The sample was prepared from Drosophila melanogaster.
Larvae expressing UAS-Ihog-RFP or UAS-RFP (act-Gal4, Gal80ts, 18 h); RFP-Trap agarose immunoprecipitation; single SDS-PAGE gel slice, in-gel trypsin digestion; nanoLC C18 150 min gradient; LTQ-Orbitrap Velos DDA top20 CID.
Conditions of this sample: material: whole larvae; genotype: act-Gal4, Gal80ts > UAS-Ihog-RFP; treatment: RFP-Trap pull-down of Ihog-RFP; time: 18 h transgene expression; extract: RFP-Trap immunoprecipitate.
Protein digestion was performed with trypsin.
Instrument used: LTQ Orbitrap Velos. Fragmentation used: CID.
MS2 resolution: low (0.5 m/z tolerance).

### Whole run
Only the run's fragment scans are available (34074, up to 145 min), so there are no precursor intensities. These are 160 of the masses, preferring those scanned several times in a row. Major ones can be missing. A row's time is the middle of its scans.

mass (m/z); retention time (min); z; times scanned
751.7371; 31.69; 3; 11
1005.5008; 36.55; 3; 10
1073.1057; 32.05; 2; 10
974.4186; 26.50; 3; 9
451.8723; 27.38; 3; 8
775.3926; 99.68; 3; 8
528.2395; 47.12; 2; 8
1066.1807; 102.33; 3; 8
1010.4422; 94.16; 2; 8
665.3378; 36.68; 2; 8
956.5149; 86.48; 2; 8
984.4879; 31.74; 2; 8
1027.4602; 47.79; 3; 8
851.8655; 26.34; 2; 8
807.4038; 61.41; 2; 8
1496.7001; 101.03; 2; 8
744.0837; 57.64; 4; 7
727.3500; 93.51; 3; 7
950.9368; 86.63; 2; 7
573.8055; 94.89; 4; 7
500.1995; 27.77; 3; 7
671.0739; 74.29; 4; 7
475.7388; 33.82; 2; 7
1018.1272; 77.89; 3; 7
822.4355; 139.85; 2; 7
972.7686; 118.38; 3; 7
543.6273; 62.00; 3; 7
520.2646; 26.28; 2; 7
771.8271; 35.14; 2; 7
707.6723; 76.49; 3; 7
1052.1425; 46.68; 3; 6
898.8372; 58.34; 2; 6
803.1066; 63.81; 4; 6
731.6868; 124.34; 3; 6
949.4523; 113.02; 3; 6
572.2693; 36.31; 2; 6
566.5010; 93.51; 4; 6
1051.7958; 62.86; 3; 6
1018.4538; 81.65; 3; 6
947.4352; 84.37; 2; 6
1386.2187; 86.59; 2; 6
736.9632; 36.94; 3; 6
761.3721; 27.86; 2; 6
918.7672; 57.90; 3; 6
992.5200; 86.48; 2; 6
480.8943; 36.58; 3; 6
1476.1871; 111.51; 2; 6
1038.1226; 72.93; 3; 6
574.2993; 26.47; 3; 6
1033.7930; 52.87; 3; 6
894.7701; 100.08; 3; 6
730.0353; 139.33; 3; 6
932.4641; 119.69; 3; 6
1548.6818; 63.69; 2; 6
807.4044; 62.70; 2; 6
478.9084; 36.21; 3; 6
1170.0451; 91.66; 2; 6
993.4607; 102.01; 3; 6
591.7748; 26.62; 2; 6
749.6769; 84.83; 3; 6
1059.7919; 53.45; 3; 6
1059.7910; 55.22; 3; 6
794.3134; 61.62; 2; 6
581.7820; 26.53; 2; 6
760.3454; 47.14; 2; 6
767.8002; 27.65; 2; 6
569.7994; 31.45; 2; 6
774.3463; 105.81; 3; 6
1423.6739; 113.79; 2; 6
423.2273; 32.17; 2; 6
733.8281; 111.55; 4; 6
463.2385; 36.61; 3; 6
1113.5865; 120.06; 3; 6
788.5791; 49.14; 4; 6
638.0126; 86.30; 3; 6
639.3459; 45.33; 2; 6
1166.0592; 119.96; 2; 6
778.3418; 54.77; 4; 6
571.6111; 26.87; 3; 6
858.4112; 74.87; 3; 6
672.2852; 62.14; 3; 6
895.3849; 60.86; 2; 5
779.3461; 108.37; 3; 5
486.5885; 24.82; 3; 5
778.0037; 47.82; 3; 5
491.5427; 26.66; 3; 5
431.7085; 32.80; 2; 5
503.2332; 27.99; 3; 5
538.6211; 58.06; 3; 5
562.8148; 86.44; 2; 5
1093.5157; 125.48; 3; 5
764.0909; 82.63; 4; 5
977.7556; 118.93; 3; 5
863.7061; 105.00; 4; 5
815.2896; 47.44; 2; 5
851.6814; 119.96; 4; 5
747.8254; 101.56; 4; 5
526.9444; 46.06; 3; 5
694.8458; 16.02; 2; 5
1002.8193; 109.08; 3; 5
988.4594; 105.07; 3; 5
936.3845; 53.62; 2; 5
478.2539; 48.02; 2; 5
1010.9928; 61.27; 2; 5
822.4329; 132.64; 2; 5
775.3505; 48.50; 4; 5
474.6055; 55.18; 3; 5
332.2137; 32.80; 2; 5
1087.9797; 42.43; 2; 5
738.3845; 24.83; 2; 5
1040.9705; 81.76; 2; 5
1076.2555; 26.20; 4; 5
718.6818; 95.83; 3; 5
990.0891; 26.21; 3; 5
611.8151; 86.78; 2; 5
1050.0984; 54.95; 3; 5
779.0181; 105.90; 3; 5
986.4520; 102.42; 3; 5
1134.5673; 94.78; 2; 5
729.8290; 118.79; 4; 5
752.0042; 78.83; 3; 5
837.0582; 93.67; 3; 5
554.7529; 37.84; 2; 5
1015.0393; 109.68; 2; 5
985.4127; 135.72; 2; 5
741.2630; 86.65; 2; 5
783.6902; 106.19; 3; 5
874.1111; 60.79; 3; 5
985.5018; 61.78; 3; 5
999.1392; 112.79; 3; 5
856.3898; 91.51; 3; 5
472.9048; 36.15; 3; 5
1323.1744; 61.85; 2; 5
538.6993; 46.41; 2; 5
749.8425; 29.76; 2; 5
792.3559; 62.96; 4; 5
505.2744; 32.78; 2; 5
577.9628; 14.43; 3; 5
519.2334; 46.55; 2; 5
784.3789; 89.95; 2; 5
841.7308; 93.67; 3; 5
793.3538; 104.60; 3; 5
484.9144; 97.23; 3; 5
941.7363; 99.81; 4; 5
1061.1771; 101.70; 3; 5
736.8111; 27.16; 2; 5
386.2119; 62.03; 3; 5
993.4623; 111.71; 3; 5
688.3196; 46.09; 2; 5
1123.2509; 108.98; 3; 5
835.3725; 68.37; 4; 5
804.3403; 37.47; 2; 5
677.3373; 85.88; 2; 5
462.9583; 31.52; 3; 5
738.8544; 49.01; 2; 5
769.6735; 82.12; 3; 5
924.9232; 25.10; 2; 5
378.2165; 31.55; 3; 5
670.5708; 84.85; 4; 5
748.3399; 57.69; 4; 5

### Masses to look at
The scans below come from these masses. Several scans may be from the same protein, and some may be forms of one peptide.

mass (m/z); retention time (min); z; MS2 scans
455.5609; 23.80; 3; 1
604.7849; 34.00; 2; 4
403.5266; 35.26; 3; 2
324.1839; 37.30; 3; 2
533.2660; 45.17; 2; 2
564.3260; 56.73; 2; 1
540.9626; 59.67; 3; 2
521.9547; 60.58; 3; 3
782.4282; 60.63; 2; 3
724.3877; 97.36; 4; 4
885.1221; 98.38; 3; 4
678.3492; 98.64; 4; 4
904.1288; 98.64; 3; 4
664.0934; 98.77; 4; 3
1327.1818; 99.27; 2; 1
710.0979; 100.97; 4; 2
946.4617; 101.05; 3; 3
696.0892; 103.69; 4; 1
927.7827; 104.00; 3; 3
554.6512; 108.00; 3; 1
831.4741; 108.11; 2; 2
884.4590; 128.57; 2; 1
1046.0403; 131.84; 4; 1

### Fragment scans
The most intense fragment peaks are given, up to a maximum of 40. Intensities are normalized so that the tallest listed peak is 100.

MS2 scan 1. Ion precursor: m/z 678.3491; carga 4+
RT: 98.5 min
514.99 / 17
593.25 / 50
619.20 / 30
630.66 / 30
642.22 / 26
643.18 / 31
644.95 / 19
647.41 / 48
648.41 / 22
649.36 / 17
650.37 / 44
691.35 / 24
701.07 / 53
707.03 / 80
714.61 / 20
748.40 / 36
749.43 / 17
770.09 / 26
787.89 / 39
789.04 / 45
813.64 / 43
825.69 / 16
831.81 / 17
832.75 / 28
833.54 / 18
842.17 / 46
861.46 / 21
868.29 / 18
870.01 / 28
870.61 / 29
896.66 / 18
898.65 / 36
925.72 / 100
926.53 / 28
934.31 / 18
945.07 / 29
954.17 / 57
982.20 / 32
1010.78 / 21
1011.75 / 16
Fragment annotation:
- b9 2+, 514.99
- b5, 593.25
- y16 3+ or b11 2+, 642.22
- y5, 647.41
- y5 M+1, 648.41
- b12 2+, 691.35
- y18 3+, 707.03
- y12 2+, 714.61
- y6, 748.40
- y6 M+1, 749.43
- b20 3+, 789.04
- y21 3+, 825.69
- b14 2+, 832.75
- y14 2+, 842.17
- y7, 861.46
- b15 2+, 868.29
- y15 2+, 898.65
- b16 2+, 925.72
- b17 2+, 982.20
Candidate: VHVEQPPQIVRPPWADLTNE(cam)GDR
Confidence: 35%
Also possible: VHVEQPPQIVRPPWADLTNEGD(cam)R, probability 35%
Protein: Interference hedgehog (ihog, Q9VM64), if the peptide is right

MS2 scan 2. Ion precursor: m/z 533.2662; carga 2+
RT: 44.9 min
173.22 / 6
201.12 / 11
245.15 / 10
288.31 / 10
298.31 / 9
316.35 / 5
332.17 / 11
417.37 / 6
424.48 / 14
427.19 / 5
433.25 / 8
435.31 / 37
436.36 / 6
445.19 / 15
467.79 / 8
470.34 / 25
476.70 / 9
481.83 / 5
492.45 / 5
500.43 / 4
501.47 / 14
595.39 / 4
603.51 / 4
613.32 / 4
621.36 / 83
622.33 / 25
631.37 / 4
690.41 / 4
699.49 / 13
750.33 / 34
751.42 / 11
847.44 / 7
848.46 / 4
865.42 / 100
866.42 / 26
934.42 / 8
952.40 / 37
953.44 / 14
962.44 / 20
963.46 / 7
Fragment annotation:
- a2, 173.22
- b2, 201.12
- y2, 288.31
- b4-H2O, 427.19
- y7 2+, 433.25
- y3, 435.31
- y3 M+1, 436.36
- b4, 445.19
- y8-H2O 2+, 467.79
- y8 2+, 476.70
- b6-H2O, 613.32
- y5, 621.36
- y5 M+1, 622.33
- b6, 631.37
- y6, 750.33
- y6 M+1, 751.42
- y7-H2O, 847.44
- y7, 865.42
- y7 M+1, 866.42
- y8-H2O, 934.42
- y8, 952.40
- y8 M+1, 953.44
Candidate: LSDESVM(ox)LR
Confidence: 99%
Protein: Interference hedgehog (ihog, Q9VM64)

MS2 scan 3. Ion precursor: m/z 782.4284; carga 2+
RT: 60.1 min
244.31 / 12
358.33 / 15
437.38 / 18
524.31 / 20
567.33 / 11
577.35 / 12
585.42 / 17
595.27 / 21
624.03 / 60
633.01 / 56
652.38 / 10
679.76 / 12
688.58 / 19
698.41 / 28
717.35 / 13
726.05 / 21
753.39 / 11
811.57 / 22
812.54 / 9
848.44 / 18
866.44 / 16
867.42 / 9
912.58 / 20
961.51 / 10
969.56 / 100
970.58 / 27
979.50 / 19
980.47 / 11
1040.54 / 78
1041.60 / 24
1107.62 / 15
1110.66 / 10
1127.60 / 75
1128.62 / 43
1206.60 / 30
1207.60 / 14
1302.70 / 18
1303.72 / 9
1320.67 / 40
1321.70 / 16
Fragment annotation:
- y2, 244.31
- y3, 358.33
- b5, 524.31
- y5-H2O or a6, 567.33
- b6-H2O, 577.35
- y5, 585.42
- b6, 595.27
- y12-H2O 2+, 624.03
- y12 2+, 633.01
- b7, 652.38
- y6, 698.41
- y14 2+, 726.05
- b8, 753.39
- y7, 811.57
- y7 M+1, 812.54
- b9-H2O, 848.44
- b9, 866.44
- b9 M+1, 867.42
- y8, 912.58
- b10-H2O, 961.51
- y9, 969.56
- y9 M+1, 970.58
- b10, 979.50
- b10 M+1, 980.47
- y10, 1040.54
- y10 M+1, 1041.60
- b11, 1107.62
- y11-NH3, 1110.66
- y11, 1127.60
- y11 M+1, 1128.62
- b12, 1206.60
- b12 M+1, 1207.60
- b13-H2O, 1302.70
- b13-H2O M+1, 1303.72
- b13, 1320.67
- b13 M+1, 1321.70
Candidate: LGEHSAGTLLQVNPK
Confidence: 99%
Protein: Interference hedgehog (ihog, Q9VM64)

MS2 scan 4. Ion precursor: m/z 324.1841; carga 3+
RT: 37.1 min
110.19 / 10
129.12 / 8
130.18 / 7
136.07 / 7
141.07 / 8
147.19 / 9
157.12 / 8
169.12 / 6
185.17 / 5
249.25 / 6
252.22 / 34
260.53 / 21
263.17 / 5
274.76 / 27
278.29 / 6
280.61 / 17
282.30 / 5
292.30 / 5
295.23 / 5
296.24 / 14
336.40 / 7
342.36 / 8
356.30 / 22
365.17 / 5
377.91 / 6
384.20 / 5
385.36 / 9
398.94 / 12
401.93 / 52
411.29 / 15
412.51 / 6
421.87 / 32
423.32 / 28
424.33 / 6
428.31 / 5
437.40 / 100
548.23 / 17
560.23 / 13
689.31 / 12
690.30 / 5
Fragment annotation:
- Imm-H, 110.19
- y1-H2O, 129.12
- Imm-Y, 136.07
- a2, 141.07
- y1, 147.19
- b2, 169.12
- b5 2+, 274.76
- y4 2+, 280.61
- b3, 282.30
- b6 2+, 356.30
- y6 2+, 401.93
- b4, 411.29
- y3, 423.32
- y3 M+1, 424.33
- y7 2+, 437.40
- b5, 548.23
- y4, 560.23
- y5, 689.31
- y5 M+1, 690.30
Candidate: PALEHYIK
Confidence: 99%
Protein: Interference hedgehog (ihog, Q9VM64)

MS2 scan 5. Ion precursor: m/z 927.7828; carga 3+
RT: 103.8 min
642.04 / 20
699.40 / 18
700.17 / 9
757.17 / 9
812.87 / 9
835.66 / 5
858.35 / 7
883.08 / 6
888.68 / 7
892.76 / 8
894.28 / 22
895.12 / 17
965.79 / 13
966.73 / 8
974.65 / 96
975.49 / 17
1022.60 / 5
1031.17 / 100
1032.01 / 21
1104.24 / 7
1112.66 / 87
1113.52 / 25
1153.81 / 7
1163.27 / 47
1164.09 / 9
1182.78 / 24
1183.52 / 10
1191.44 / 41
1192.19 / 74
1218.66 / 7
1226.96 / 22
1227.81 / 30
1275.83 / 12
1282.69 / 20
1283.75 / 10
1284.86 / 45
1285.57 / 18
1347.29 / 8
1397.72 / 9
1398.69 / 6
Fragment annotation:
- y11 2+, 642.04
- y12 2+, 699.40
- y13 2+, 757.17
- y15 2+, 894.28
- y16 2+, 974.65
- y17 2+, 1031.17
- y18 2+, 1112.66
- y19 2+, 1163.27
- y20-H2O 2+, 1182.78
- y20 2+, 1191.44
- y21 2+, 1226.96
- y22-H2O 2+, 1275.83
- y11, 1282.69
- y11 M+1, 1283.75
- y22 2+, 1284.86
- y12, 1397.72
- y12 M+1, 1398.69
Candidate: VNDAGTYIC(cam)FQDN(deam)GVRPALEHYIK
Confidence: 90%
Protein: Interference hedgehog (ihog, Q9VM64)

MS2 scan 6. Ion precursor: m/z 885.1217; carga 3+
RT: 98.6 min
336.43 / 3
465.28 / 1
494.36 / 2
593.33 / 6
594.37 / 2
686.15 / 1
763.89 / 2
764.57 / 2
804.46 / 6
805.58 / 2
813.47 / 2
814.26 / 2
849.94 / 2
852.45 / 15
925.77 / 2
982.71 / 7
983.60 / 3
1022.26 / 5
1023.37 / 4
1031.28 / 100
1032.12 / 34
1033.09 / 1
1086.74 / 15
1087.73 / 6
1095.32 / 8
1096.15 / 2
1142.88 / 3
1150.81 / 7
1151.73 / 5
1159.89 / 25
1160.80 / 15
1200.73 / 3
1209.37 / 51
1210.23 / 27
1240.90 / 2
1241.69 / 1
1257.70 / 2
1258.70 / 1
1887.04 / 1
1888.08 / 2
Fragment annotation:
- b3, 336.43
- b4, 465.28
- b5, 593.33
- b5 M+1, 594.37
- y7, 804.46
- y7 M+1, 805.58
- y22 3+, 852.45
- y18-H2O 2+, 1022.26
- y18 2+, 1031.28
- y19 2+, 1095.32
- y20-H2O 2+, 1150.81
- y20 2+, 1159.89
- y21 2+, 1209.37
Candidate: VHVEQPPQIVRPPWADLTNEGDR
Confidence: 90%
Protein: Interference hedgehog (ihog, Q9VM64)

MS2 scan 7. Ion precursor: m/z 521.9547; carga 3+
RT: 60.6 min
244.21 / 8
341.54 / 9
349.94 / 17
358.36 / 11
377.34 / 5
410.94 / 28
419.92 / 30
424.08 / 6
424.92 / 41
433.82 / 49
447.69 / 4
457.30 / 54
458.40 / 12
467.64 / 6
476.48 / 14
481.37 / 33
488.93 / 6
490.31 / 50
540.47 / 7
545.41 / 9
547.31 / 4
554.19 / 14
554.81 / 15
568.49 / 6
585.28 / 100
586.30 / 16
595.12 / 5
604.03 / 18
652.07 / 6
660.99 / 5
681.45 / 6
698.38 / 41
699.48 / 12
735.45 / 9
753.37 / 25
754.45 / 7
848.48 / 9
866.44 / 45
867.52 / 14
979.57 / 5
Same neutral mass as scan 3, in a different charge state and at about the same time. The peaks in common include that scan's b8, b9, b10, y2, y3, y5 and y6.
Fragment annotation:
- y2, 244.21
- y6 2+, 349.94
- y3, 358.36
- b8 2+, 377.34
- b9-H2O 2+, 424.92
- b9 2+, 433.82
- y8-H2O 2+, 447.69
- y4, 457.30
- y4 M+1, 458.40
- y9-H2O 2+, 476.48
- b10-H2O 2+, 481.37
- b10 2+, 490.31
- b11-H2O 2+, 545.41
- b11 2+, 554.19
- y5, 585.28
- y5 M+1, 586.30
- b12 2+, 604.03
- b13-H2O 2+, 652.07
- b13 2+, 660.99
- y6-NH3, 681.45
- y6, 698.38
- y6 M+1, 699.48
- b8-H2O, 735.45
- b8, 753.37
- b8 M+1, 754.45
- b9-H2O, 848.48
- b9, 866.44
- b9 M+1, 867.52
- b10, 979.57
Candidate: LGEHSAGTLLQVNPK
Confidence: 99%
Protein: Interference hedgehog (ihog, Q9VM64)

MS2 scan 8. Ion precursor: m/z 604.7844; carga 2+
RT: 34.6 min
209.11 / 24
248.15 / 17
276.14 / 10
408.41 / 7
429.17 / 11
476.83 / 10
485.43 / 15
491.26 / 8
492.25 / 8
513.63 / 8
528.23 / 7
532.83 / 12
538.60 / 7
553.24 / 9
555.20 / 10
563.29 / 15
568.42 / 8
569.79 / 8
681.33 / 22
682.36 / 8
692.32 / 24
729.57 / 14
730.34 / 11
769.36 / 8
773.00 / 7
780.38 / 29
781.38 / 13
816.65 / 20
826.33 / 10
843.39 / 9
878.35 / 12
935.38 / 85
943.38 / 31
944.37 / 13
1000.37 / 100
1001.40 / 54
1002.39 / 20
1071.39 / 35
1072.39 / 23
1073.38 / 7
Fragment annotation:
- b2, 209.11
- b3-H2O, 248.15
- b4, 429.17
- b5, 528.23
- y4, 553.24
- y5, 681.33
- y5 M+1, 682.36
- y6, 780.38
- y6 M+1, 781.38
- a8, 935.38
- y7, 943.38
- y7 M+1, 944.37
- y8, 1000.37
- y8 M+1, 1001.40
- y9, 1071.39
- y9 M+1, 1072.39
Candidate: HAGYVQC(cam)FAR
Confidence: 99%
Protein: Interference hedgehog (ihog, Q9VM64)

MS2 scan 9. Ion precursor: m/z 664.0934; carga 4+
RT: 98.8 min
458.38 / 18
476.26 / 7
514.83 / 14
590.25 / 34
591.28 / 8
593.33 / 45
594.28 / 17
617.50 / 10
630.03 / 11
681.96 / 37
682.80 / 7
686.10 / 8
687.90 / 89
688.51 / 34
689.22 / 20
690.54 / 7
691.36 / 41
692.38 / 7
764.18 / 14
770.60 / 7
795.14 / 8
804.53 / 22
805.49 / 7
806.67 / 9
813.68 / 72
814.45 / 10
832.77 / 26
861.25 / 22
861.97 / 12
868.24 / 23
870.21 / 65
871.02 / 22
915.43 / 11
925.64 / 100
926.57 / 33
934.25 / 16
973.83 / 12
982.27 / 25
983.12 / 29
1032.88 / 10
Fragment annotation:
- b8 2+ or y4-H2O, 458.38
- y4, 476.26
- b9 2+, 514.83
- y5, 590.25
- y5 M+1, 591.28
- b5, 593.33
- b5 M+1, 594.28
- b12-H2O 2+ or y18-H2O 3+, 681.96
- y12 2+, 686.10
- y18 3+, 687.90
- b6, 690.54
- y6, 691.36
- y6 M+1, 692.38
- y13 2+, 764.18
- b7-NH3, 770.60
- y7, 804.53
- y7 M+1, 805.49
- y21 3+, 806.67
- y14 2+, 813.68
- b14 2+, 832.77
- b15 2+, 868.24
- y15 2+, 870.21
- b8, 915.43
- b16 2+, 925.64
- y16 2+, 934.25
- b17 2+, 982.27
- b18 2+, 1032.88
Candidate: VHVEQPPQIVRPPWADLTNEGDR
Confidence: 99%
Protein: Interference hedgehog (ihog, Q9VM64)

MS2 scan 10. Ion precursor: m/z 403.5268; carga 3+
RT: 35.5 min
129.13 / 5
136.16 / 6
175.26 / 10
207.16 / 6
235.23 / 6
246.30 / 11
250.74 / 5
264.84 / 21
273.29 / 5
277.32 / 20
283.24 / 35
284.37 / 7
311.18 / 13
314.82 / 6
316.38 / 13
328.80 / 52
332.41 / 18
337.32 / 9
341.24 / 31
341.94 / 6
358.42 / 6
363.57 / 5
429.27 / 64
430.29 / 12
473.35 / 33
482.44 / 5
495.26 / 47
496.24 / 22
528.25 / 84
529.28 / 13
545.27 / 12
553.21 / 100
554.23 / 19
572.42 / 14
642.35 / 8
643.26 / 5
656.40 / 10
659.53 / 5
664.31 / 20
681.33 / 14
The same neutral mass as scan 8, in a different charge state. Recurring here: scan 8's b4, b5, y4 and y5.
Fragment annotation:
- Imm-Y, 136.16
- y1, 175.26
- y2, 246.30
- b5 2+, 264.84
- y4 2+, 277.32
- b6 2+, 328.80
- y5 2+, 341.24
- b4, 429.27
- b4 M+1, 430.29
- b8-H2O 2+, 473.35
- b8 2+, 482.44
- b5, 528.25
- b5 M+1, 529.28
- y4, 553.21
- y4 M+1, 554.23
- b6, 656.40
- y5, 681.33
Candidate: HAGYVQC(cam)FAR
Confidence: 99%
Protein: Interference hedgehog (ihog, Q9VM64)

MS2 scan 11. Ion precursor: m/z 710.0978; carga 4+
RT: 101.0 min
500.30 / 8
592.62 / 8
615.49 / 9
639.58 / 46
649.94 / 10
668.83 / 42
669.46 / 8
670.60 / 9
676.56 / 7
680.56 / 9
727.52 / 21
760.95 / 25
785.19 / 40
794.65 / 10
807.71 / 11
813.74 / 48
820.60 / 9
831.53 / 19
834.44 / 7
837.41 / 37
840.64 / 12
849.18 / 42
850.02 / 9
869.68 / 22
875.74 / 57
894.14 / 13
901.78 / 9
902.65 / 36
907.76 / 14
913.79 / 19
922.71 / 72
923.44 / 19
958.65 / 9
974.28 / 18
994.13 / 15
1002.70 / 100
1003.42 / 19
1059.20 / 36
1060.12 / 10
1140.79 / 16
Fragment annotation:
- y9 2+, 592.62
- y15 3+, 615.49
- y16 3+, 668.83
- y11 2+, 670.60
- y12 2+, 727.52
- y18 3+, 760.95
- y13 2+, 785.19
- y19 3+, 794.65
- y20 3+, 813.74
- b8, 834.44
- y21 3+, 837.41
- y14 2+, 849.18
- y22 3+, 875.74
- y15 2+, 922.71
- y16 2+, 1002.70
- y17 2+, 1059.20
- y18 2+, 1140.79
Candidate: VNDAGTYIC(cam)FQDNGVRPALEH(cam)YIK
Confidence: 35%
Also possible: VNDAGTYIC(cam)FQDNGVRPALE(cam)HYIK, probability 30%
Protein: Interference hedgehog (ihog, Q9VM64), if the peptide is right

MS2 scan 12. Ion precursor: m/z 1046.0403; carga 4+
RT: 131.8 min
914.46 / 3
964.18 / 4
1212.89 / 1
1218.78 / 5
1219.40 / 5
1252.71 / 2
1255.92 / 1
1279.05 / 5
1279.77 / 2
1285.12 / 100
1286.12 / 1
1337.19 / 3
Fragment annotation:
- y32 3+, 1218.78
- y23 2+, 1285.12
Candidate: ATGVPTPEIYWLLNGHSSIDDSEAELSNNFLILHSVLK at M+1
Confidence: 55%
Protein: Interference hedgehog (ihog, Q9VM64), if the peptide is right

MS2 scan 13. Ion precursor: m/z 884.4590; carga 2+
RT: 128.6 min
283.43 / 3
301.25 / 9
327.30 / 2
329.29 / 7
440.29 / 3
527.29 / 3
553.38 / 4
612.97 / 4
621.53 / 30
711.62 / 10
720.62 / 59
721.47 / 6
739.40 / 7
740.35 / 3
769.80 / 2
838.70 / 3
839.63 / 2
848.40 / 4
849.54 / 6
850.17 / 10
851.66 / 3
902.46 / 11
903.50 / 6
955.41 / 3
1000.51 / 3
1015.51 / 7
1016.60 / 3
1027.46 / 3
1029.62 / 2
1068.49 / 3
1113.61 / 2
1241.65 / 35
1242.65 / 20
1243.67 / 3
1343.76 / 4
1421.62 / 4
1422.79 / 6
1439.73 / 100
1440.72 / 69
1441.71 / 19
Fragment annotation:
- a4, 301.25
- y3, 327.30
- b4, 329.29
- y4, 440.29
- b6, 527.29
- y5, 553.38
- y10 2+, 621.53
- y12-H2O 2+, 711.62
- y12 2+, 720.62
- y6, 739.40
- y6 M+1, 740.35
- b9-H2O, 848.40
- y7, 902.46
- y7 M+1, 903.50
- y8, 1015.51
- y8 M+1, 1016.60
- b10, 1029.62
- y10, 1241.65
- y10 M+1, 1242.65
- y12-NH3, 1422.79
- y12, 1439.73
- y12 M+1, 1440.72
Candidate: ATGVPTPEIYWLLNGH
Confidence: 99%
Protein: Interference hedgehog (ihog, Q9VM64)

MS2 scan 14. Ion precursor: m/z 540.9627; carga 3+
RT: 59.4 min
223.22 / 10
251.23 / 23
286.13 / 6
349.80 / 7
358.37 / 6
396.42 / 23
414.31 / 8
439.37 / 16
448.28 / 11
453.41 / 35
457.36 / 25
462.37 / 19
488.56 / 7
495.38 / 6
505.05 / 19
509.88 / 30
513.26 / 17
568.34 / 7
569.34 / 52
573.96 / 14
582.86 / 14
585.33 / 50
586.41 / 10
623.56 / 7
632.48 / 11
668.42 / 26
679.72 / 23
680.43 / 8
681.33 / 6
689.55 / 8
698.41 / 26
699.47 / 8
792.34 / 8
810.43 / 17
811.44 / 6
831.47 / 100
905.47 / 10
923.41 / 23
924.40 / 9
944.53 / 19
Fragment annotation:
- y6 2+, 349.80
- y3, 358.37
- b9-H2O 2+, 453.41
- y4, 457.36
- b9 2+, 462.37
- b10-H2O 2+, 509.88
- y5-NH3, 568.34
- b11-H2O 2+, 573.96
- b11 2+, 582.86
- y5, 585.33
- y5 M+1, 586.41
- b12-H2O 2+, 623.56
- b12 2+, 632.48
- y6-H2O or b13-H2O 2+, 680.43
- b13 2+, 689.55
- y6, 698.41
- y6 M+1, 699.47
- b8-H2O, 792.34
- b8, 810.43
- b9-H2O, 905.47
- b9, 923.41
- b9 M+1, 924.40
Candidate: LGEH(cam)SAGTLLQVNPK
Confidence: 25%
Also possible: LGE(cam)HSAGTLLQVNPK, probability 15%
Protein: Interference hedgehog (ihog, Q9VM64), if the peptide is right

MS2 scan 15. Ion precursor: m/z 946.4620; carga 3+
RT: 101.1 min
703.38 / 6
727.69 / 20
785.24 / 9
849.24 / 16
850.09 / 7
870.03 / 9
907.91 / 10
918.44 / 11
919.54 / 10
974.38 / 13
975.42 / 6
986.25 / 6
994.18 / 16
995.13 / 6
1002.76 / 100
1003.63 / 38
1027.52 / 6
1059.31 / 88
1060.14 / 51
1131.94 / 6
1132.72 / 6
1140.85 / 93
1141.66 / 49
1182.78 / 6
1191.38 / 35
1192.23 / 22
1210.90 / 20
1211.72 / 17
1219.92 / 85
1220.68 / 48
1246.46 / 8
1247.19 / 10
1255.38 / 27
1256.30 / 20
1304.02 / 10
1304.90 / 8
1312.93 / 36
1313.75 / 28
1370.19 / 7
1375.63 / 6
Fragment annotation:
- b7-H2O, 703.38
- y12 2+, 727.69
- y13 2+, 785.24
- y14 2+, 849.24
- y16 2+, 1002.76
- y8, 1027.52
- y17 2+, 1059.31
- y18 2+, 1140.85
- y19 2+, 1191.38
- y20 2+, 1219.92
- y21 2+, 1255.38
- y22 2+, 1312.93
Candidate: VNDAGTYIC(cam)FQDNGVRPALEH(cam)YIK
Confidence: 35%
Also possible: VNDAGTYIC(cam)FQDNGVRPALE(cam)HYIK, probability 30%
Protein: Interference hedgehog (ihog, Q9VM64), if the peptide is right

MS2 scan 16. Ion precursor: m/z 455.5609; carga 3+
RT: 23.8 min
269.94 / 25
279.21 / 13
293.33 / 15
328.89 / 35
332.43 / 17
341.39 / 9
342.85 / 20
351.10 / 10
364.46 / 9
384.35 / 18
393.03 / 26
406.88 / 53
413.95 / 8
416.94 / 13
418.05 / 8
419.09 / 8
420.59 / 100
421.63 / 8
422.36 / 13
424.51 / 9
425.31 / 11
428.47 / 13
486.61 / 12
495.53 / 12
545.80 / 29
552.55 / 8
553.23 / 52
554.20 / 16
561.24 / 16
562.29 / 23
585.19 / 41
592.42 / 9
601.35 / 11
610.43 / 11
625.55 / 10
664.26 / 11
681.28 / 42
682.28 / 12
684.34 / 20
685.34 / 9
Against scan 10, this peptide measures about 156.10 Da heavier. Shared peaks include scan 10's y4, y5 and y5 2+. Moved by the same mass, divided by the ion's charge: that scan's b4 to 585.19 (b5 here), b5 to 684.34 (b6 here), b5 2+ to 342.85 (b6 2+ here), b6 2+ to 406.88 (b7 2+ here).
Fragment annotation:
- b5 2+, 293.33
- y5 2+, 341.39
- b6 2+, 342.85
- b7 2+, 406.88
- b8 2+, 486.61
- y4, 553.23
- y4 M+1, 554.20
- b5, 585.19
- y5, 681.28
- y5 M+1, 682.28
- b6, 684.34
- b6 M+1, 685.34
Candidate: RHAGYVQC(cam)FAR
Confidence: 99%
Protein: Interference hedgehog (ihog, Q9VM64)

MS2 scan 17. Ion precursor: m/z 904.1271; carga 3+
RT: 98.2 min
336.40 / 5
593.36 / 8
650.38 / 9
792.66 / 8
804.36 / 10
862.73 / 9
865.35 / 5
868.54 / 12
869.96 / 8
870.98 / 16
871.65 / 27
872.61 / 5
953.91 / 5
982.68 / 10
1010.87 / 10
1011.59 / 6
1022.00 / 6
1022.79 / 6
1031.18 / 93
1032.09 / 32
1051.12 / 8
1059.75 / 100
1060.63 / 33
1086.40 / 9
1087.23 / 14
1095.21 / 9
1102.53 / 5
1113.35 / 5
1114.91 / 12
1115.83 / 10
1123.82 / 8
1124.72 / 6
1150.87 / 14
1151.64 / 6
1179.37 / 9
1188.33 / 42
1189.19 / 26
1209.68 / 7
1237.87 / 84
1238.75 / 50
Fragment annotation:
- b3, 336.40
- b5, 650.38
- y20 3+, 792.66
- y7, 804.36
- y15 2+, 869.96
- b16 2+, 953.91
- y17 2+, 982.68
- b17 2+, 1010.87
- y18-H2O 2+, 1022.00
- y18 2+, 1031.18
- y19-H2O 2+ or y19-NH3 2+, 1086.40
- y19 2+, 1095.21
- y20-H2O 2+, 1179.37
- y20 2+, 1188.33
- y21 2+, 1237.87
Candidate: VHVE(cam)QPPQIVRPPWADLTNEGDR
Confidence: 30%
Also possible: VHVEQPPQIVRPPWAD(cam)LTNEGDR, probability 5%
Protein: Interference hedgehog (ihog, Q9VM64), if the peptide is right

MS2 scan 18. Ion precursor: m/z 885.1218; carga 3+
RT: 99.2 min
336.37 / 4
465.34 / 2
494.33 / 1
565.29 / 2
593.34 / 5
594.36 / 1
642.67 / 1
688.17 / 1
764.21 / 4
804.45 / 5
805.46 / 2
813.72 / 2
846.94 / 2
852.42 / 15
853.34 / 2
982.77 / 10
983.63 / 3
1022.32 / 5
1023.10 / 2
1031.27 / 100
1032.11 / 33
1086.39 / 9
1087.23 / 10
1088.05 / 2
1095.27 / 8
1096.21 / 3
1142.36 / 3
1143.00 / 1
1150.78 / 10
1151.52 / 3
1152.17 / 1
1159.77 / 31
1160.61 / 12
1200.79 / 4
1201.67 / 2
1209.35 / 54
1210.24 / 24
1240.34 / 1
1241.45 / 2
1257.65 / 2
The same precursor as scan 6. Recurring here: scan 6's b4, b5, y7, y18 2+, y19 2+, y20 2+, y21 2+ and y22 3+.
Fragment annotation:
- b3, 336.37
- b4, 465.34
- b5, 593.34
- b5 M+1, 594.36
- y13 2+, 764.21
- y7, 804.45
- y7 M+1, 805.46
- y22 3+, 852.42
- y17 2+, 982.77
- y18-H2O 2+, 1022.32
- y18 2+, 1031.27
- y19-H2O 2+, 1086.39
- y19 2+, 1095.27
- y20-H2O 2+, 1150.78
- y20 2+, 1159.77
- y21 2+, 1209.35
Candidate: VHVEQPPQIVRPPWADLTNEGDR
Confidence: 99%
Protein: Interference hedgehog (ihog, Q9VM64)

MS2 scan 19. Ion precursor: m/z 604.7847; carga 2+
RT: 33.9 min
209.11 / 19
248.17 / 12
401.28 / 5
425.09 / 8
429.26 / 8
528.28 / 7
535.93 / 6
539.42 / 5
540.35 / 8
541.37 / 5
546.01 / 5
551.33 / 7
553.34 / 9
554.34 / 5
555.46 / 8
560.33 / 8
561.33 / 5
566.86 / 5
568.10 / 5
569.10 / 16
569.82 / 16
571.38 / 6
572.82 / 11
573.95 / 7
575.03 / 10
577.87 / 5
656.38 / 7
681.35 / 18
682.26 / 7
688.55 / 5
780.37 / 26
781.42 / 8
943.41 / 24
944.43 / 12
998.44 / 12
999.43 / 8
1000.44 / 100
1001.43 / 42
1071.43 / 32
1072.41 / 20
The same precursor as scan 8. Shared peaks include that scan's b4, b5, y4, y5, y6, y7, y8 and y9.
Fragment annotation:
- b2, 209.11
- b3-H2O, 248.17
- a4, 401.28
- b4, 429.26
- b5, 528.28
- y4, 553.34
- b6, 656.38
- y5, 681.35
- y5 M+1, 682.26
- y6, 780.37
- y6 M+1, 781.42
- y7, 943.41
- y7 M+1, 944.43
- y8, 1000.44
- y8 M+1, 1001.43
- y9, 1071.43
- y9 M+1, 1072.41
Candidate: HAGYVQC(cam)FAR
Confidence: 99%
Protein: Interference hedgehog (ihog, Q9VM64)

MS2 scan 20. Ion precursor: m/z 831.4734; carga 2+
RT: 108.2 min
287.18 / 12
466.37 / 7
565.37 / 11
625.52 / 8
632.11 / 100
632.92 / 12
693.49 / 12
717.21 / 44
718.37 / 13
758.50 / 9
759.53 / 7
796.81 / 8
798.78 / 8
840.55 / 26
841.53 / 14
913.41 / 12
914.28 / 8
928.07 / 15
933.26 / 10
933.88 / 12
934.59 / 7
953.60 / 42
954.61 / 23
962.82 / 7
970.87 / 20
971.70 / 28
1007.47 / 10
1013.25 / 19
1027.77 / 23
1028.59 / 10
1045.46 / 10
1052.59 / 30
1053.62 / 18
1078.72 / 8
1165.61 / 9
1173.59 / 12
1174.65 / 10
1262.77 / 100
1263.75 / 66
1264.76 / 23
Fragment annotation:
- b3, 287.18
- y3, 466.37
- y4, 565.37
- y10 2+, 632.11
- y5, 693.49
- y12 2+, 717.21
- y6, 840.55
- y6 M+1, 841.53
- y7, 953.60
- y7 M+1, 954.61
- y8, 1052.59
- y8 M+1, 1053.62
- y10, 1262.77
- y10 M+1, 1263.75
Candidate: NDGLPIVIFKVQYR
Confidence: 99%
Protein: Interference hedgehog (ihog, Q9VM64)

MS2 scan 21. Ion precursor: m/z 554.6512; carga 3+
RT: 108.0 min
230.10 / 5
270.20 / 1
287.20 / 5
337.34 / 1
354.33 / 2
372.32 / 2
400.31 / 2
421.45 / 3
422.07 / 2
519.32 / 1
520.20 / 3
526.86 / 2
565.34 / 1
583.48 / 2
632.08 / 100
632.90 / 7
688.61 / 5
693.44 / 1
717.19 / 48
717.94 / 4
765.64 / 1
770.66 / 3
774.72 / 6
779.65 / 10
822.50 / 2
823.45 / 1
The same neutral mass as scan 20, at another charge and at about the same time. Recurring here: scan 20's b3, y4, y5, y10 2+ and y12 2+.
Fragment annotation:
- b2, 230.10
- b3, 287.20
- b4, 400.31
- y8 2+, 526.86
- y4, 565.34
- y10 2+, 632.08
- y11 2+, 688.61
- y5, 693.44
- y12 2+, 717.19
- y13 2+, 774.72
Candidate: NDGLPIVIFKVQYR
Confidence: 99%
Protein: Interference hedgehog (ihog, Q9VM64)

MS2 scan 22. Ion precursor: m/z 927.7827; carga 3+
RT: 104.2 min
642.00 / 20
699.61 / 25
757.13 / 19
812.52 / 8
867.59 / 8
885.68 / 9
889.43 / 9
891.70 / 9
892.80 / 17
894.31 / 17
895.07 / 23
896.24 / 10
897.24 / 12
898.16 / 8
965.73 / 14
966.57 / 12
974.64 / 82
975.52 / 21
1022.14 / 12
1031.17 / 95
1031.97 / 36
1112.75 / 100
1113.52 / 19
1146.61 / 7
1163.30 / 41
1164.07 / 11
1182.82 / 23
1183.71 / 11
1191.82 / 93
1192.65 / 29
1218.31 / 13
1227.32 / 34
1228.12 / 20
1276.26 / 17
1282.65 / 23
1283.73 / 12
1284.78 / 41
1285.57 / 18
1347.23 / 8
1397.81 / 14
Same precursor as scan 5 and at about the same time. Recurring here: that scan's y15 2+, y16 2+, y17 2+, y18 2+, y19 2+, y20 2+, y21 2+ and y22 2+.
Fragment annotation:
- y11 2+, 642.00
- y12 2+, 699.61
- y13 2+, 757.13
- y15-H2O 2+, 885.68
- y15 2+, 894.31
- y16 2+, 974.64
- y17-H2O 2+, 1022.14
- y17 2+, 1031.17
- y18 2+, 1112.75
- y19 2+, 1163.30
- y20 2+, 1191.82
- y21-H2O 2+, 1218.31
- y21 2+, 1227.32
- y11, 1282.65
- y11 M+1, 1283.73
- y22 2+, 1284.78
- y12, 1397.81
Candidate: VNDAGTYIC(cam)FQDN(deam)GVRPALEHYIK
Confidence: 85%
Protein: Interference hedgehog (ihog, Q9VM64)

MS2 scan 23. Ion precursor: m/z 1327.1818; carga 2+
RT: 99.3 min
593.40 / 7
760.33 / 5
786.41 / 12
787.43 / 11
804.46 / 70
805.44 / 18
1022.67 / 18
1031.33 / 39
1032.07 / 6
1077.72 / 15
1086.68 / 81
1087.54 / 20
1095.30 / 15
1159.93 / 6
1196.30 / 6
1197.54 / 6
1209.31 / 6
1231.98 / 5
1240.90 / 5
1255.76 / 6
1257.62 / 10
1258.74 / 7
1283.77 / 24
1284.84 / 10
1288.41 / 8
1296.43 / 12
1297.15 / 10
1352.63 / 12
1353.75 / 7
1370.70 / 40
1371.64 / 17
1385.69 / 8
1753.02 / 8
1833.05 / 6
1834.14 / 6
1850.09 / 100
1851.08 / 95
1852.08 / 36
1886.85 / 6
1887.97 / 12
The same neutral mass as scan 18, in a different charge state and at about the same time. Shared peaks include that scan's b5, y7, y18 2+, y19 2+, y20 2+ and y21 2+.
Fragment annotation:
- b5, 593.40
- y7-H2O, 786.41
- y7, 804.46
- y7 M+1, 805.44
- y18 2+, 1031.33
- y19 2+, 1095.30
- y20 2+, 1159.93
- y21 2+, 1209.31
- b11, 1283.77
- b11 M+1, 1284.84
- y12-H2O, 1352.63
- y12, 1370.70
- y12 M+1, 1371.64
- b16-NH3, 1833.05
- b16-NH3 M+1, 1834.14
- b16, 1850.09
- b16 M+1, 1851.08
Candidate: VHVEQPPQIVRPPWADLTNEGDR
Confidence: 90%
Protein: Interference hedgehog (ihog, Q9VM64)

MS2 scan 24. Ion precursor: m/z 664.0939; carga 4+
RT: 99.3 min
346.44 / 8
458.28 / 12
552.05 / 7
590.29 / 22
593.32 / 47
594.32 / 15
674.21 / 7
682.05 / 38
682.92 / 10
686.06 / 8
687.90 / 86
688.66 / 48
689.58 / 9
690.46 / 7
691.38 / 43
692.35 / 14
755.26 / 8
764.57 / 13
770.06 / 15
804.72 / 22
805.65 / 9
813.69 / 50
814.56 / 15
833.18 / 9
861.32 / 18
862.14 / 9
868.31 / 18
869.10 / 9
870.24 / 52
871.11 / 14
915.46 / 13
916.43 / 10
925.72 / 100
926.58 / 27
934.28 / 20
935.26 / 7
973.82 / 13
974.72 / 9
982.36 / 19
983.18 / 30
The same precursor as scan 9. The peaks in common include scan 9's b16 2+, y5, y6, y12 2+, y14 2+, y15 2+, y16 2+ and y18 3+.
Fragment annotation:
- y6 2+, 346.44
- y4-H2O or b8 2+, 458.28
- y5, 590.29
- b5, 593.32
- b5 M+1, 594.32
- y6-NH3, 674.21
- b12-H2O 2+ or y18-H2O 3+, 682.05
- y12 2+, 686.06
- y18 3+, 687.90
- y6, 691.38
- y6 M+1, 692.35
- b20 3+, 770.06
- y14 2+, 813.69
- b15 2+, 868.31
- y15 2+, 870.24
- b8, 915.46
- b8 M+1, 916.43
- b16 2+, 925.72
- y16 2+, 934.28
- b17 2+ or y17 2+, 982.36
Candidate: VHVEQPPQIVRPPWADLTNEGDR
Confidence: 99%
Protein: Interference hedgehog (ihog, Q9VM64)

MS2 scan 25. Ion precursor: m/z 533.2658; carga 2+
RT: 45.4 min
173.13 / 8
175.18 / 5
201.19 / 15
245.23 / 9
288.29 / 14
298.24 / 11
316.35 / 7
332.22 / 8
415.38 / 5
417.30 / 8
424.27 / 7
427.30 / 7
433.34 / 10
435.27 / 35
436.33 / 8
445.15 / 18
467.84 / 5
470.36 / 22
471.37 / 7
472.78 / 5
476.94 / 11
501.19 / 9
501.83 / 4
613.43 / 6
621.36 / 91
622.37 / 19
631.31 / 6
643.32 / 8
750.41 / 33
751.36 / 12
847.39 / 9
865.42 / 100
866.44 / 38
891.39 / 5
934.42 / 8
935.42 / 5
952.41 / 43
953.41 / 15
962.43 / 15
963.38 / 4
Same precursor as scan 2. The peaks in common include scan 2's y2, y3, y5, y6, y7, y7 2+, y8 and y8 2+.
Fragment annotation:
- a2, 173.13
- y1, 175.18
- b2, 201.19
- y2, 288.29
- b3-H2O, 298.24
- y3-H2O or a4, 417.30
- y7-H2O 2+, 424.27
- b4-H2O, 427.30
- y7 2+, 433.34
- y3, 435.27
- y3 M+1, 436.33
- b4, 445.15
- y8-H2O 2+, 467.84
- y8 2+, 476.94
- b6-H2O, 613.43
- y5, 621.36
- y5 M+1, 622.37
- b6, 631.31
- y6, 750.41
- y6 M+1, 751.36
- y7-H2O, 847.39
- y7, 865.42
- y7 M+1, 866.44
- b8, 891.39
- y8-H2O, 934.42
- y8, 952.41
- y8 M+1, 953.41
Candidate: LSDESVM(ox)LR
Confidence: 99%
Protein: Interference hedgehog (ihog, Q9VM64)

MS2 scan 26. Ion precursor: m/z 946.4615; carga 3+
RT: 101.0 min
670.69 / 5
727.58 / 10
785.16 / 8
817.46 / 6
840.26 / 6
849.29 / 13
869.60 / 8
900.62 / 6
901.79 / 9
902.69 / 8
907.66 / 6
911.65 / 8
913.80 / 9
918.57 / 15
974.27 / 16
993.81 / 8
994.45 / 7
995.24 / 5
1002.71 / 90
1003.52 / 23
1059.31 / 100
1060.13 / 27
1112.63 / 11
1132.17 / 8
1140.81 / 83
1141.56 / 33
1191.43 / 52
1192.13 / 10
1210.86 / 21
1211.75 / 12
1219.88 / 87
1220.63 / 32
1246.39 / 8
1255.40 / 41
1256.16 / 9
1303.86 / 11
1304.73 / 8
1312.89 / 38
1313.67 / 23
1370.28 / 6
Fragment annotation:
- y11 2+, 670.69
- y12 2+, 727.58
- y13 2+, 785.16
- b8-NH3, 817.46
- y14 2+, 849.29
- b9, 994.45
- y16 2+, 1002.71
- y17 2+, 1059.31
- y18 2+, 1140.81
- y19 2+, 1191.43
- y20 2+, 1219.88
- y21 2+, 1255.40
- y22-H2O 2+, 1303.86
- y22 2+, 1312.89
Candidate: VNDAGTYIC(cam)FQDNGVRPALEH(cam)YIK
Confidence: 30%
Also possible: VNDAGTYIC(cam)FQDNGVRPALE(cam)HYIK, probability 25%; VNDAGTYIC(cam)FQD(cam)NGVRPALEHYIK, probability 10%
Protein: Interference hedgehog (ihog, Q9VM64), if the peptide is right

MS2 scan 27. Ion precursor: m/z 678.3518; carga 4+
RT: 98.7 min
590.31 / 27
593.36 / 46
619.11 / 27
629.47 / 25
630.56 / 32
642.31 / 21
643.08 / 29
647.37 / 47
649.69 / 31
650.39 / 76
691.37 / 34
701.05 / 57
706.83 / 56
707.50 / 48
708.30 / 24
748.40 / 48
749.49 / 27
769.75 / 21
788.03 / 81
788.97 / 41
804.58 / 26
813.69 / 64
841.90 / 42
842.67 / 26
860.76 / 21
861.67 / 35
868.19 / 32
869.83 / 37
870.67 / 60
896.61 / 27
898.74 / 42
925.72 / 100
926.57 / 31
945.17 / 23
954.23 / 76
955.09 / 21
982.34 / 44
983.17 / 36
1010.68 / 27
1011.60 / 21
Fragment annotation:
- b5, 593.36
- y16 3+ or b11 2+, 642.31
- y5, 647.37
- b12 2+, 691.37
- y6, 748.40
- y6 M+1, 749.49
- y14 2+, 841.90
- y7, 861.67
- b15 2+, 868.19
- y15 2+, 898.74
- b16 2+, 925.72
- b17 2+, 982.34
- b9-H2O, 1010.68
- b9-H2O M+1, 1011.60
Candidate: VHVEQPPQIVRPPWADLTNE(cam)GDR
Confidence: 20%
Also possible: VHVEQPPQIVRPPWADLTNEGD(cam)R, probability 20%; VH(cam)VEQPPQIVRPPWADLTNEGDR, probability 10%; VHVE(cam)QPPQIVRPPWADLTNEGDR, probability 10%
Protein: Interference hedgehog (ihog, Q9VM64), if the peptide is right

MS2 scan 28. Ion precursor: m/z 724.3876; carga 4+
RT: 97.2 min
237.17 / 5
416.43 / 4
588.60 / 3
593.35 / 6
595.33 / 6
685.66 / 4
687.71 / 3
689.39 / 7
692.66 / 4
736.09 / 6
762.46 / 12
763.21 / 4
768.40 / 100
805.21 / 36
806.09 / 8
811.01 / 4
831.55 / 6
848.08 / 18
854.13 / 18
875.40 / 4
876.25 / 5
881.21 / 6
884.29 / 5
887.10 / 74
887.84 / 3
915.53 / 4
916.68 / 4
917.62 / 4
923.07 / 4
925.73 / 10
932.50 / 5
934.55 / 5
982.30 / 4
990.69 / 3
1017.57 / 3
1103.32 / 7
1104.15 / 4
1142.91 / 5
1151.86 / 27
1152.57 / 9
Relative to scan 24, the neutral mass is about 241.17 Da heavier. Shared peaks include that scan's b5 and b16 2+. Shifted by that mass, divided by the ion's charge: that scan's y5 to 831.55 (y7 here), y6 to 932.50 (y8 here), y15 2+ to 990.69 (y17 2+ here), y18 3+ to 768.40 (y20 3+ here).
Fragment annotation:
- b2, 237.17
- b5, 593.35
- y20-H2O 3+ or y20-NH3 3+, 762.46
- y20 3+, 768.40
- y7, 831.55
- y22-H2O 3+, 848.08
- y22 3+, 854.13
- y23 3+, 887.10
- b16 2+, 925.73
- y8, 932.50
- y17 2+, 990.69
- y19 2+, 1103.32
- y20 2+, 1151.86
Candidate: VHVEQPPQIVRPPWADLTNEGDRLK
Confidence: 99%
Protein: Interference hedgehog (ihog, Q9VM64)

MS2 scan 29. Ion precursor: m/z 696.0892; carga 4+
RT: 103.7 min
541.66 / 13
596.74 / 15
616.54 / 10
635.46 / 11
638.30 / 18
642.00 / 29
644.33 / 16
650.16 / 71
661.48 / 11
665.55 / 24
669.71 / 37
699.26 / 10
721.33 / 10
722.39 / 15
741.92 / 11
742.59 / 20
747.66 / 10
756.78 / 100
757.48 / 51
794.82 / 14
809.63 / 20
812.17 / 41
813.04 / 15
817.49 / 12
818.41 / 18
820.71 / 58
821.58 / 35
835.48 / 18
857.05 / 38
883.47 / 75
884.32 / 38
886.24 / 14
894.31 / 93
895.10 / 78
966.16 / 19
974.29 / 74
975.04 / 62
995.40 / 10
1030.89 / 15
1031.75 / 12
Same neutral mass as scan 5, at another charge and at about the same time. Shared peaks include that scan's y11 2+, y12 2+, y13 2+, y15 2+, y16 2+ and y17 2+.
Fragment annotation:
- y11 2+, 642.00
- y16 3+, 650.16
- y12 2+, 699.26
- b7, 721.33
- y13 2+, 756.78
- y14 2+, 820.71
- y22 3+, 857.05
- y15 2+, 894.31
- y16 2+, 974.29
- y17 2+, 1030.89
Candidate: VNDAGTYIC(cam)FQDN(deam)GVRPALEHYIK
Confidence: 70%
Also possible: VN(deam)DAGTYIC(cam)FQDNGVRPALEHYIK, probability 20%
Protein: Interference hedgehog (ihog, Q9VM64)

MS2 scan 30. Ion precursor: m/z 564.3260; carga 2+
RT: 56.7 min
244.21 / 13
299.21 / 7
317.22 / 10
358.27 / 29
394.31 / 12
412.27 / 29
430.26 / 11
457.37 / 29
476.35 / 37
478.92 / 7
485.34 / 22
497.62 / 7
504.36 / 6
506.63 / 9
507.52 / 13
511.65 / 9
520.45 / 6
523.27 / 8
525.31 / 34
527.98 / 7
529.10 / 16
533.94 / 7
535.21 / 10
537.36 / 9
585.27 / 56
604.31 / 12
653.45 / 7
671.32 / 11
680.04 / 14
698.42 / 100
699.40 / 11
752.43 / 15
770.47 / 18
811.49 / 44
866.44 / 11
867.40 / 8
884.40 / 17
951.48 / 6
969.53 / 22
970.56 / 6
Compared with scan 3, the neutral mass is about 436.20 Da lighter. Recurring here: that scan's y2, y3, y5, y6, y7 and y9. Moved by the same mass: that scan's b8 to 317.22 (b4 here), b9 to 430.26 (b5 here), b11 to 671.32 (b7 here), b12 to 770.47 (b8 here), b13 to 884.40 (b9 here).
Fragment annotation:
- y2, 244.21
- b4-H2O, 299.21
- b4, 317.22
- y3, 358.27
- b5-H2O, 412.27
- b5, 430.26
- y4, 457.37
- y9-H2O 2+, 476.35
- y9 2+, 485.34
- b6-H2O, 525.31
- y5, 585.27
- b7-H2O, 653.45
- b7, 671.32
- y6, 698.42
- y6 M+1, 699.40
- b8-H2O, 752.43
- b8, 770.47
- y7, 811.49
- b9-H2O, 866.44
- b9, 884.40
- y9-H2O, 951.48
- y9, 969.53
- y9 M+1, 970.56
Candidate: SAGTLLQVNPK
Confidence: 99%
Protein: Interference hedgehog (ihog, Q9VM64)

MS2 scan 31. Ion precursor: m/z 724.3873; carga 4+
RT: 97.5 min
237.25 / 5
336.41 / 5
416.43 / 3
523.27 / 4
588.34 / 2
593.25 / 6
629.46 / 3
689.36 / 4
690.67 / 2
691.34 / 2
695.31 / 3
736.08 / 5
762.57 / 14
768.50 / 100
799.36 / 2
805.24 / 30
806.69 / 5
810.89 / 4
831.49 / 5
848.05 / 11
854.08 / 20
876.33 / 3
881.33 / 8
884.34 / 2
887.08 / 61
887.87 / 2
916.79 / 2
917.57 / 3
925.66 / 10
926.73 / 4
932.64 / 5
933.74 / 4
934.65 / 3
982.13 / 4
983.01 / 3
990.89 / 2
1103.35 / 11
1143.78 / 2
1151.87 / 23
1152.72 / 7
The same precursor as scan 28 and at about the same time. Recurring here: scan 28's y7, y8, y17 2+, y19 2+, y20 2+, y20 3+, y22 3+ and y23 3+.
Fragment annotation:
- b2, 237.25
- b3, 336.41
- y3, 416.43
- y5, 588.34
- b5, 593.25
- y20-H2O 3+ or y20-NH3 3+, 762.57
- y20 3+, 768.50
- y21-H2O 3+ or y21-NH3 3+, 805.24
- y14 2+, 806.69
- y7, 831.49
- y22-H2O 3+, 848.05
- y22 3+, 854.08
- y23 3+, 887.08
- b16 2+, 925.66
- y8, 932.64
- y17 2+, 990.89
- y19 2+, 1103.35
- y20 2+, 1151.87
Candidate: VHVEQPPQIVRPPWADLTNEGDRLK
Confidence: 99%
Protein: Interference hedgehog (ihog, Q9VM64)

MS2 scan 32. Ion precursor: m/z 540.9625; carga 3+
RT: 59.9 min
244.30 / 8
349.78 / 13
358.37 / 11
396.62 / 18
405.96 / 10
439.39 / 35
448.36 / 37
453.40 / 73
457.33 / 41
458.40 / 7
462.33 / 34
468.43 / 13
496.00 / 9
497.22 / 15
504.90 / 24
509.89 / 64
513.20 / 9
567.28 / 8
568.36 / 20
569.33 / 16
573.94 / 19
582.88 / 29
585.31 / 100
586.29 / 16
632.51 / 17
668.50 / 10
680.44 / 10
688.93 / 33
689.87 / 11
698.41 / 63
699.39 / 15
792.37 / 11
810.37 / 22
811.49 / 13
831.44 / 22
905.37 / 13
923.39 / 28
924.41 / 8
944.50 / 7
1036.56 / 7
Fragment annotation:
- y2, 244.30
- y6 2+, 349.78
- b8 2+, 405.96
- b9-H2O 2+, 453.40
- y4, 457.33
- y4 M+1, 458.40
- b9 2+, 462.33
- b10-H2O 2+, 509.89
- y5-H2O, 567.28
- y5-NH3, 568.36
- b11-H2O 2+, 573.94
- b11 2+, 582.88
- y5, 585.31
- y5 M+1, 586.29
- b12 2+, 632.51
- y6-H2O or b13-H2O 2+, 680.44
- y6, 698.41
- y6 M+1, 699.39
- b8-H2O, 792.37
- b8, 810.37
- b9, 923.39
- b9 M+1, 924.41
- b10, 1036.56
Candidate: LGEH(cam)SAGTLLQVNPK
Confidence: 20%
Also possible: LGE(cam)HSAGTLLQVNPK, probability 15%
Protein: Interference hedgehog (ihog, Q9VM64), if the peptide is right

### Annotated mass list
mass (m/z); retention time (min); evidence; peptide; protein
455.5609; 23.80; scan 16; RHAGYVQC(cam)FAR; ihog
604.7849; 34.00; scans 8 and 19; HAGYVQC(cam)FAR; ihog
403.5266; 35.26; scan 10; HAGYVQC(cam)FAR; ihog
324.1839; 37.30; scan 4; PALEHYIK; ihog
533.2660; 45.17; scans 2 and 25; LSDESVM(ox)LR; ihog
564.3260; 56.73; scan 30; SAGTLLQVNPK; ihog
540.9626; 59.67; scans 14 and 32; LGEH(cam)SAGTLLQVNPK (only a guess); ihog, if the peptide is right
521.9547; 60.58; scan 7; LGEHSAGTLLQVNPK; ihog
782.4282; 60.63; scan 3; LGEHSAGTLLQVNPK; ihog
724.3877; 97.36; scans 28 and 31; VHVEQPPQIVRPPWADLTNEGDRLK; ihog
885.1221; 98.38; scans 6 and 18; VHVEQPPQIVRPPWADLTNEGDR; ihog
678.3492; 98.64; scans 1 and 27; VHVEQPPQIVRPPWADLTNE(cam)GDR (only a guess); ihog, if the peptide is right
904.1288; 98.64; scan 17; VHVE(cam)QPPQIVRPPWADLTNEGDR (only a guess); ihog, if the peptide is right
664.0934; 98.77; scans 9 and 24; VHVEQPPQIVRPPWADLTNEGDR; ihog
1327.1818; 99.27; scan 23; VHVEQPPQIVRPPWADLTNEGDR; ihog
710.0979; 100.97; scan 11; VNDAGTYIC(cam)FQDNGVRPALEH(cam)YIK (only a guess); ihog, if the peptide is right
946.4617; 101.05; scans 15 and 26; VNDAGTYIC(cam)FQDNGVRPALEH(cam)YIK (only a guess); ihog, if the peptide is right
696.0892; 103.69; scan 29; VNDAGTYIC(cam)FQDN(deam)GVRPALEHYIK (site uncertain); ihog
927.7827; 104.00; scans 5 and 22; VNDAGTYIC(cam)FQDN(deam)GVRPALEHYIK; ihog
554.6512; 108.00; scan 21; NDGLPIVIFKVQYR; ihog
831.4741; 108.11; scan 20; NDGLPIVIFKVQYR; ihog
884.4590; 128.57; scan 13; ATGVPTPEIYWLLNGH; ihog
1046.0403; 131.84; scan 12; ATGVPTPEIYWLLNGHSSIDDSEAELSNNFLILHSVLK at M+1 (uncertain); ihog, if the peptide is right

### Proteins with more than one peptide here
- Scans 2, 3, 4, 5, 6, 7, 8, 9, 10, 13, 16, 18, 19, 20, 21, 22, 23, 24, 25, 28, 29, 30 and 31: 11 peptides of Interference hedgehog (ihog, Q9VM64). These scans cover residues 322-370, 375-390, 413-423, 426-440, 476-484 and 490-503 of its 886 residues. Scans 1, 11, 12, 14, 15, 17, 26, 27 and 32 may belong here too.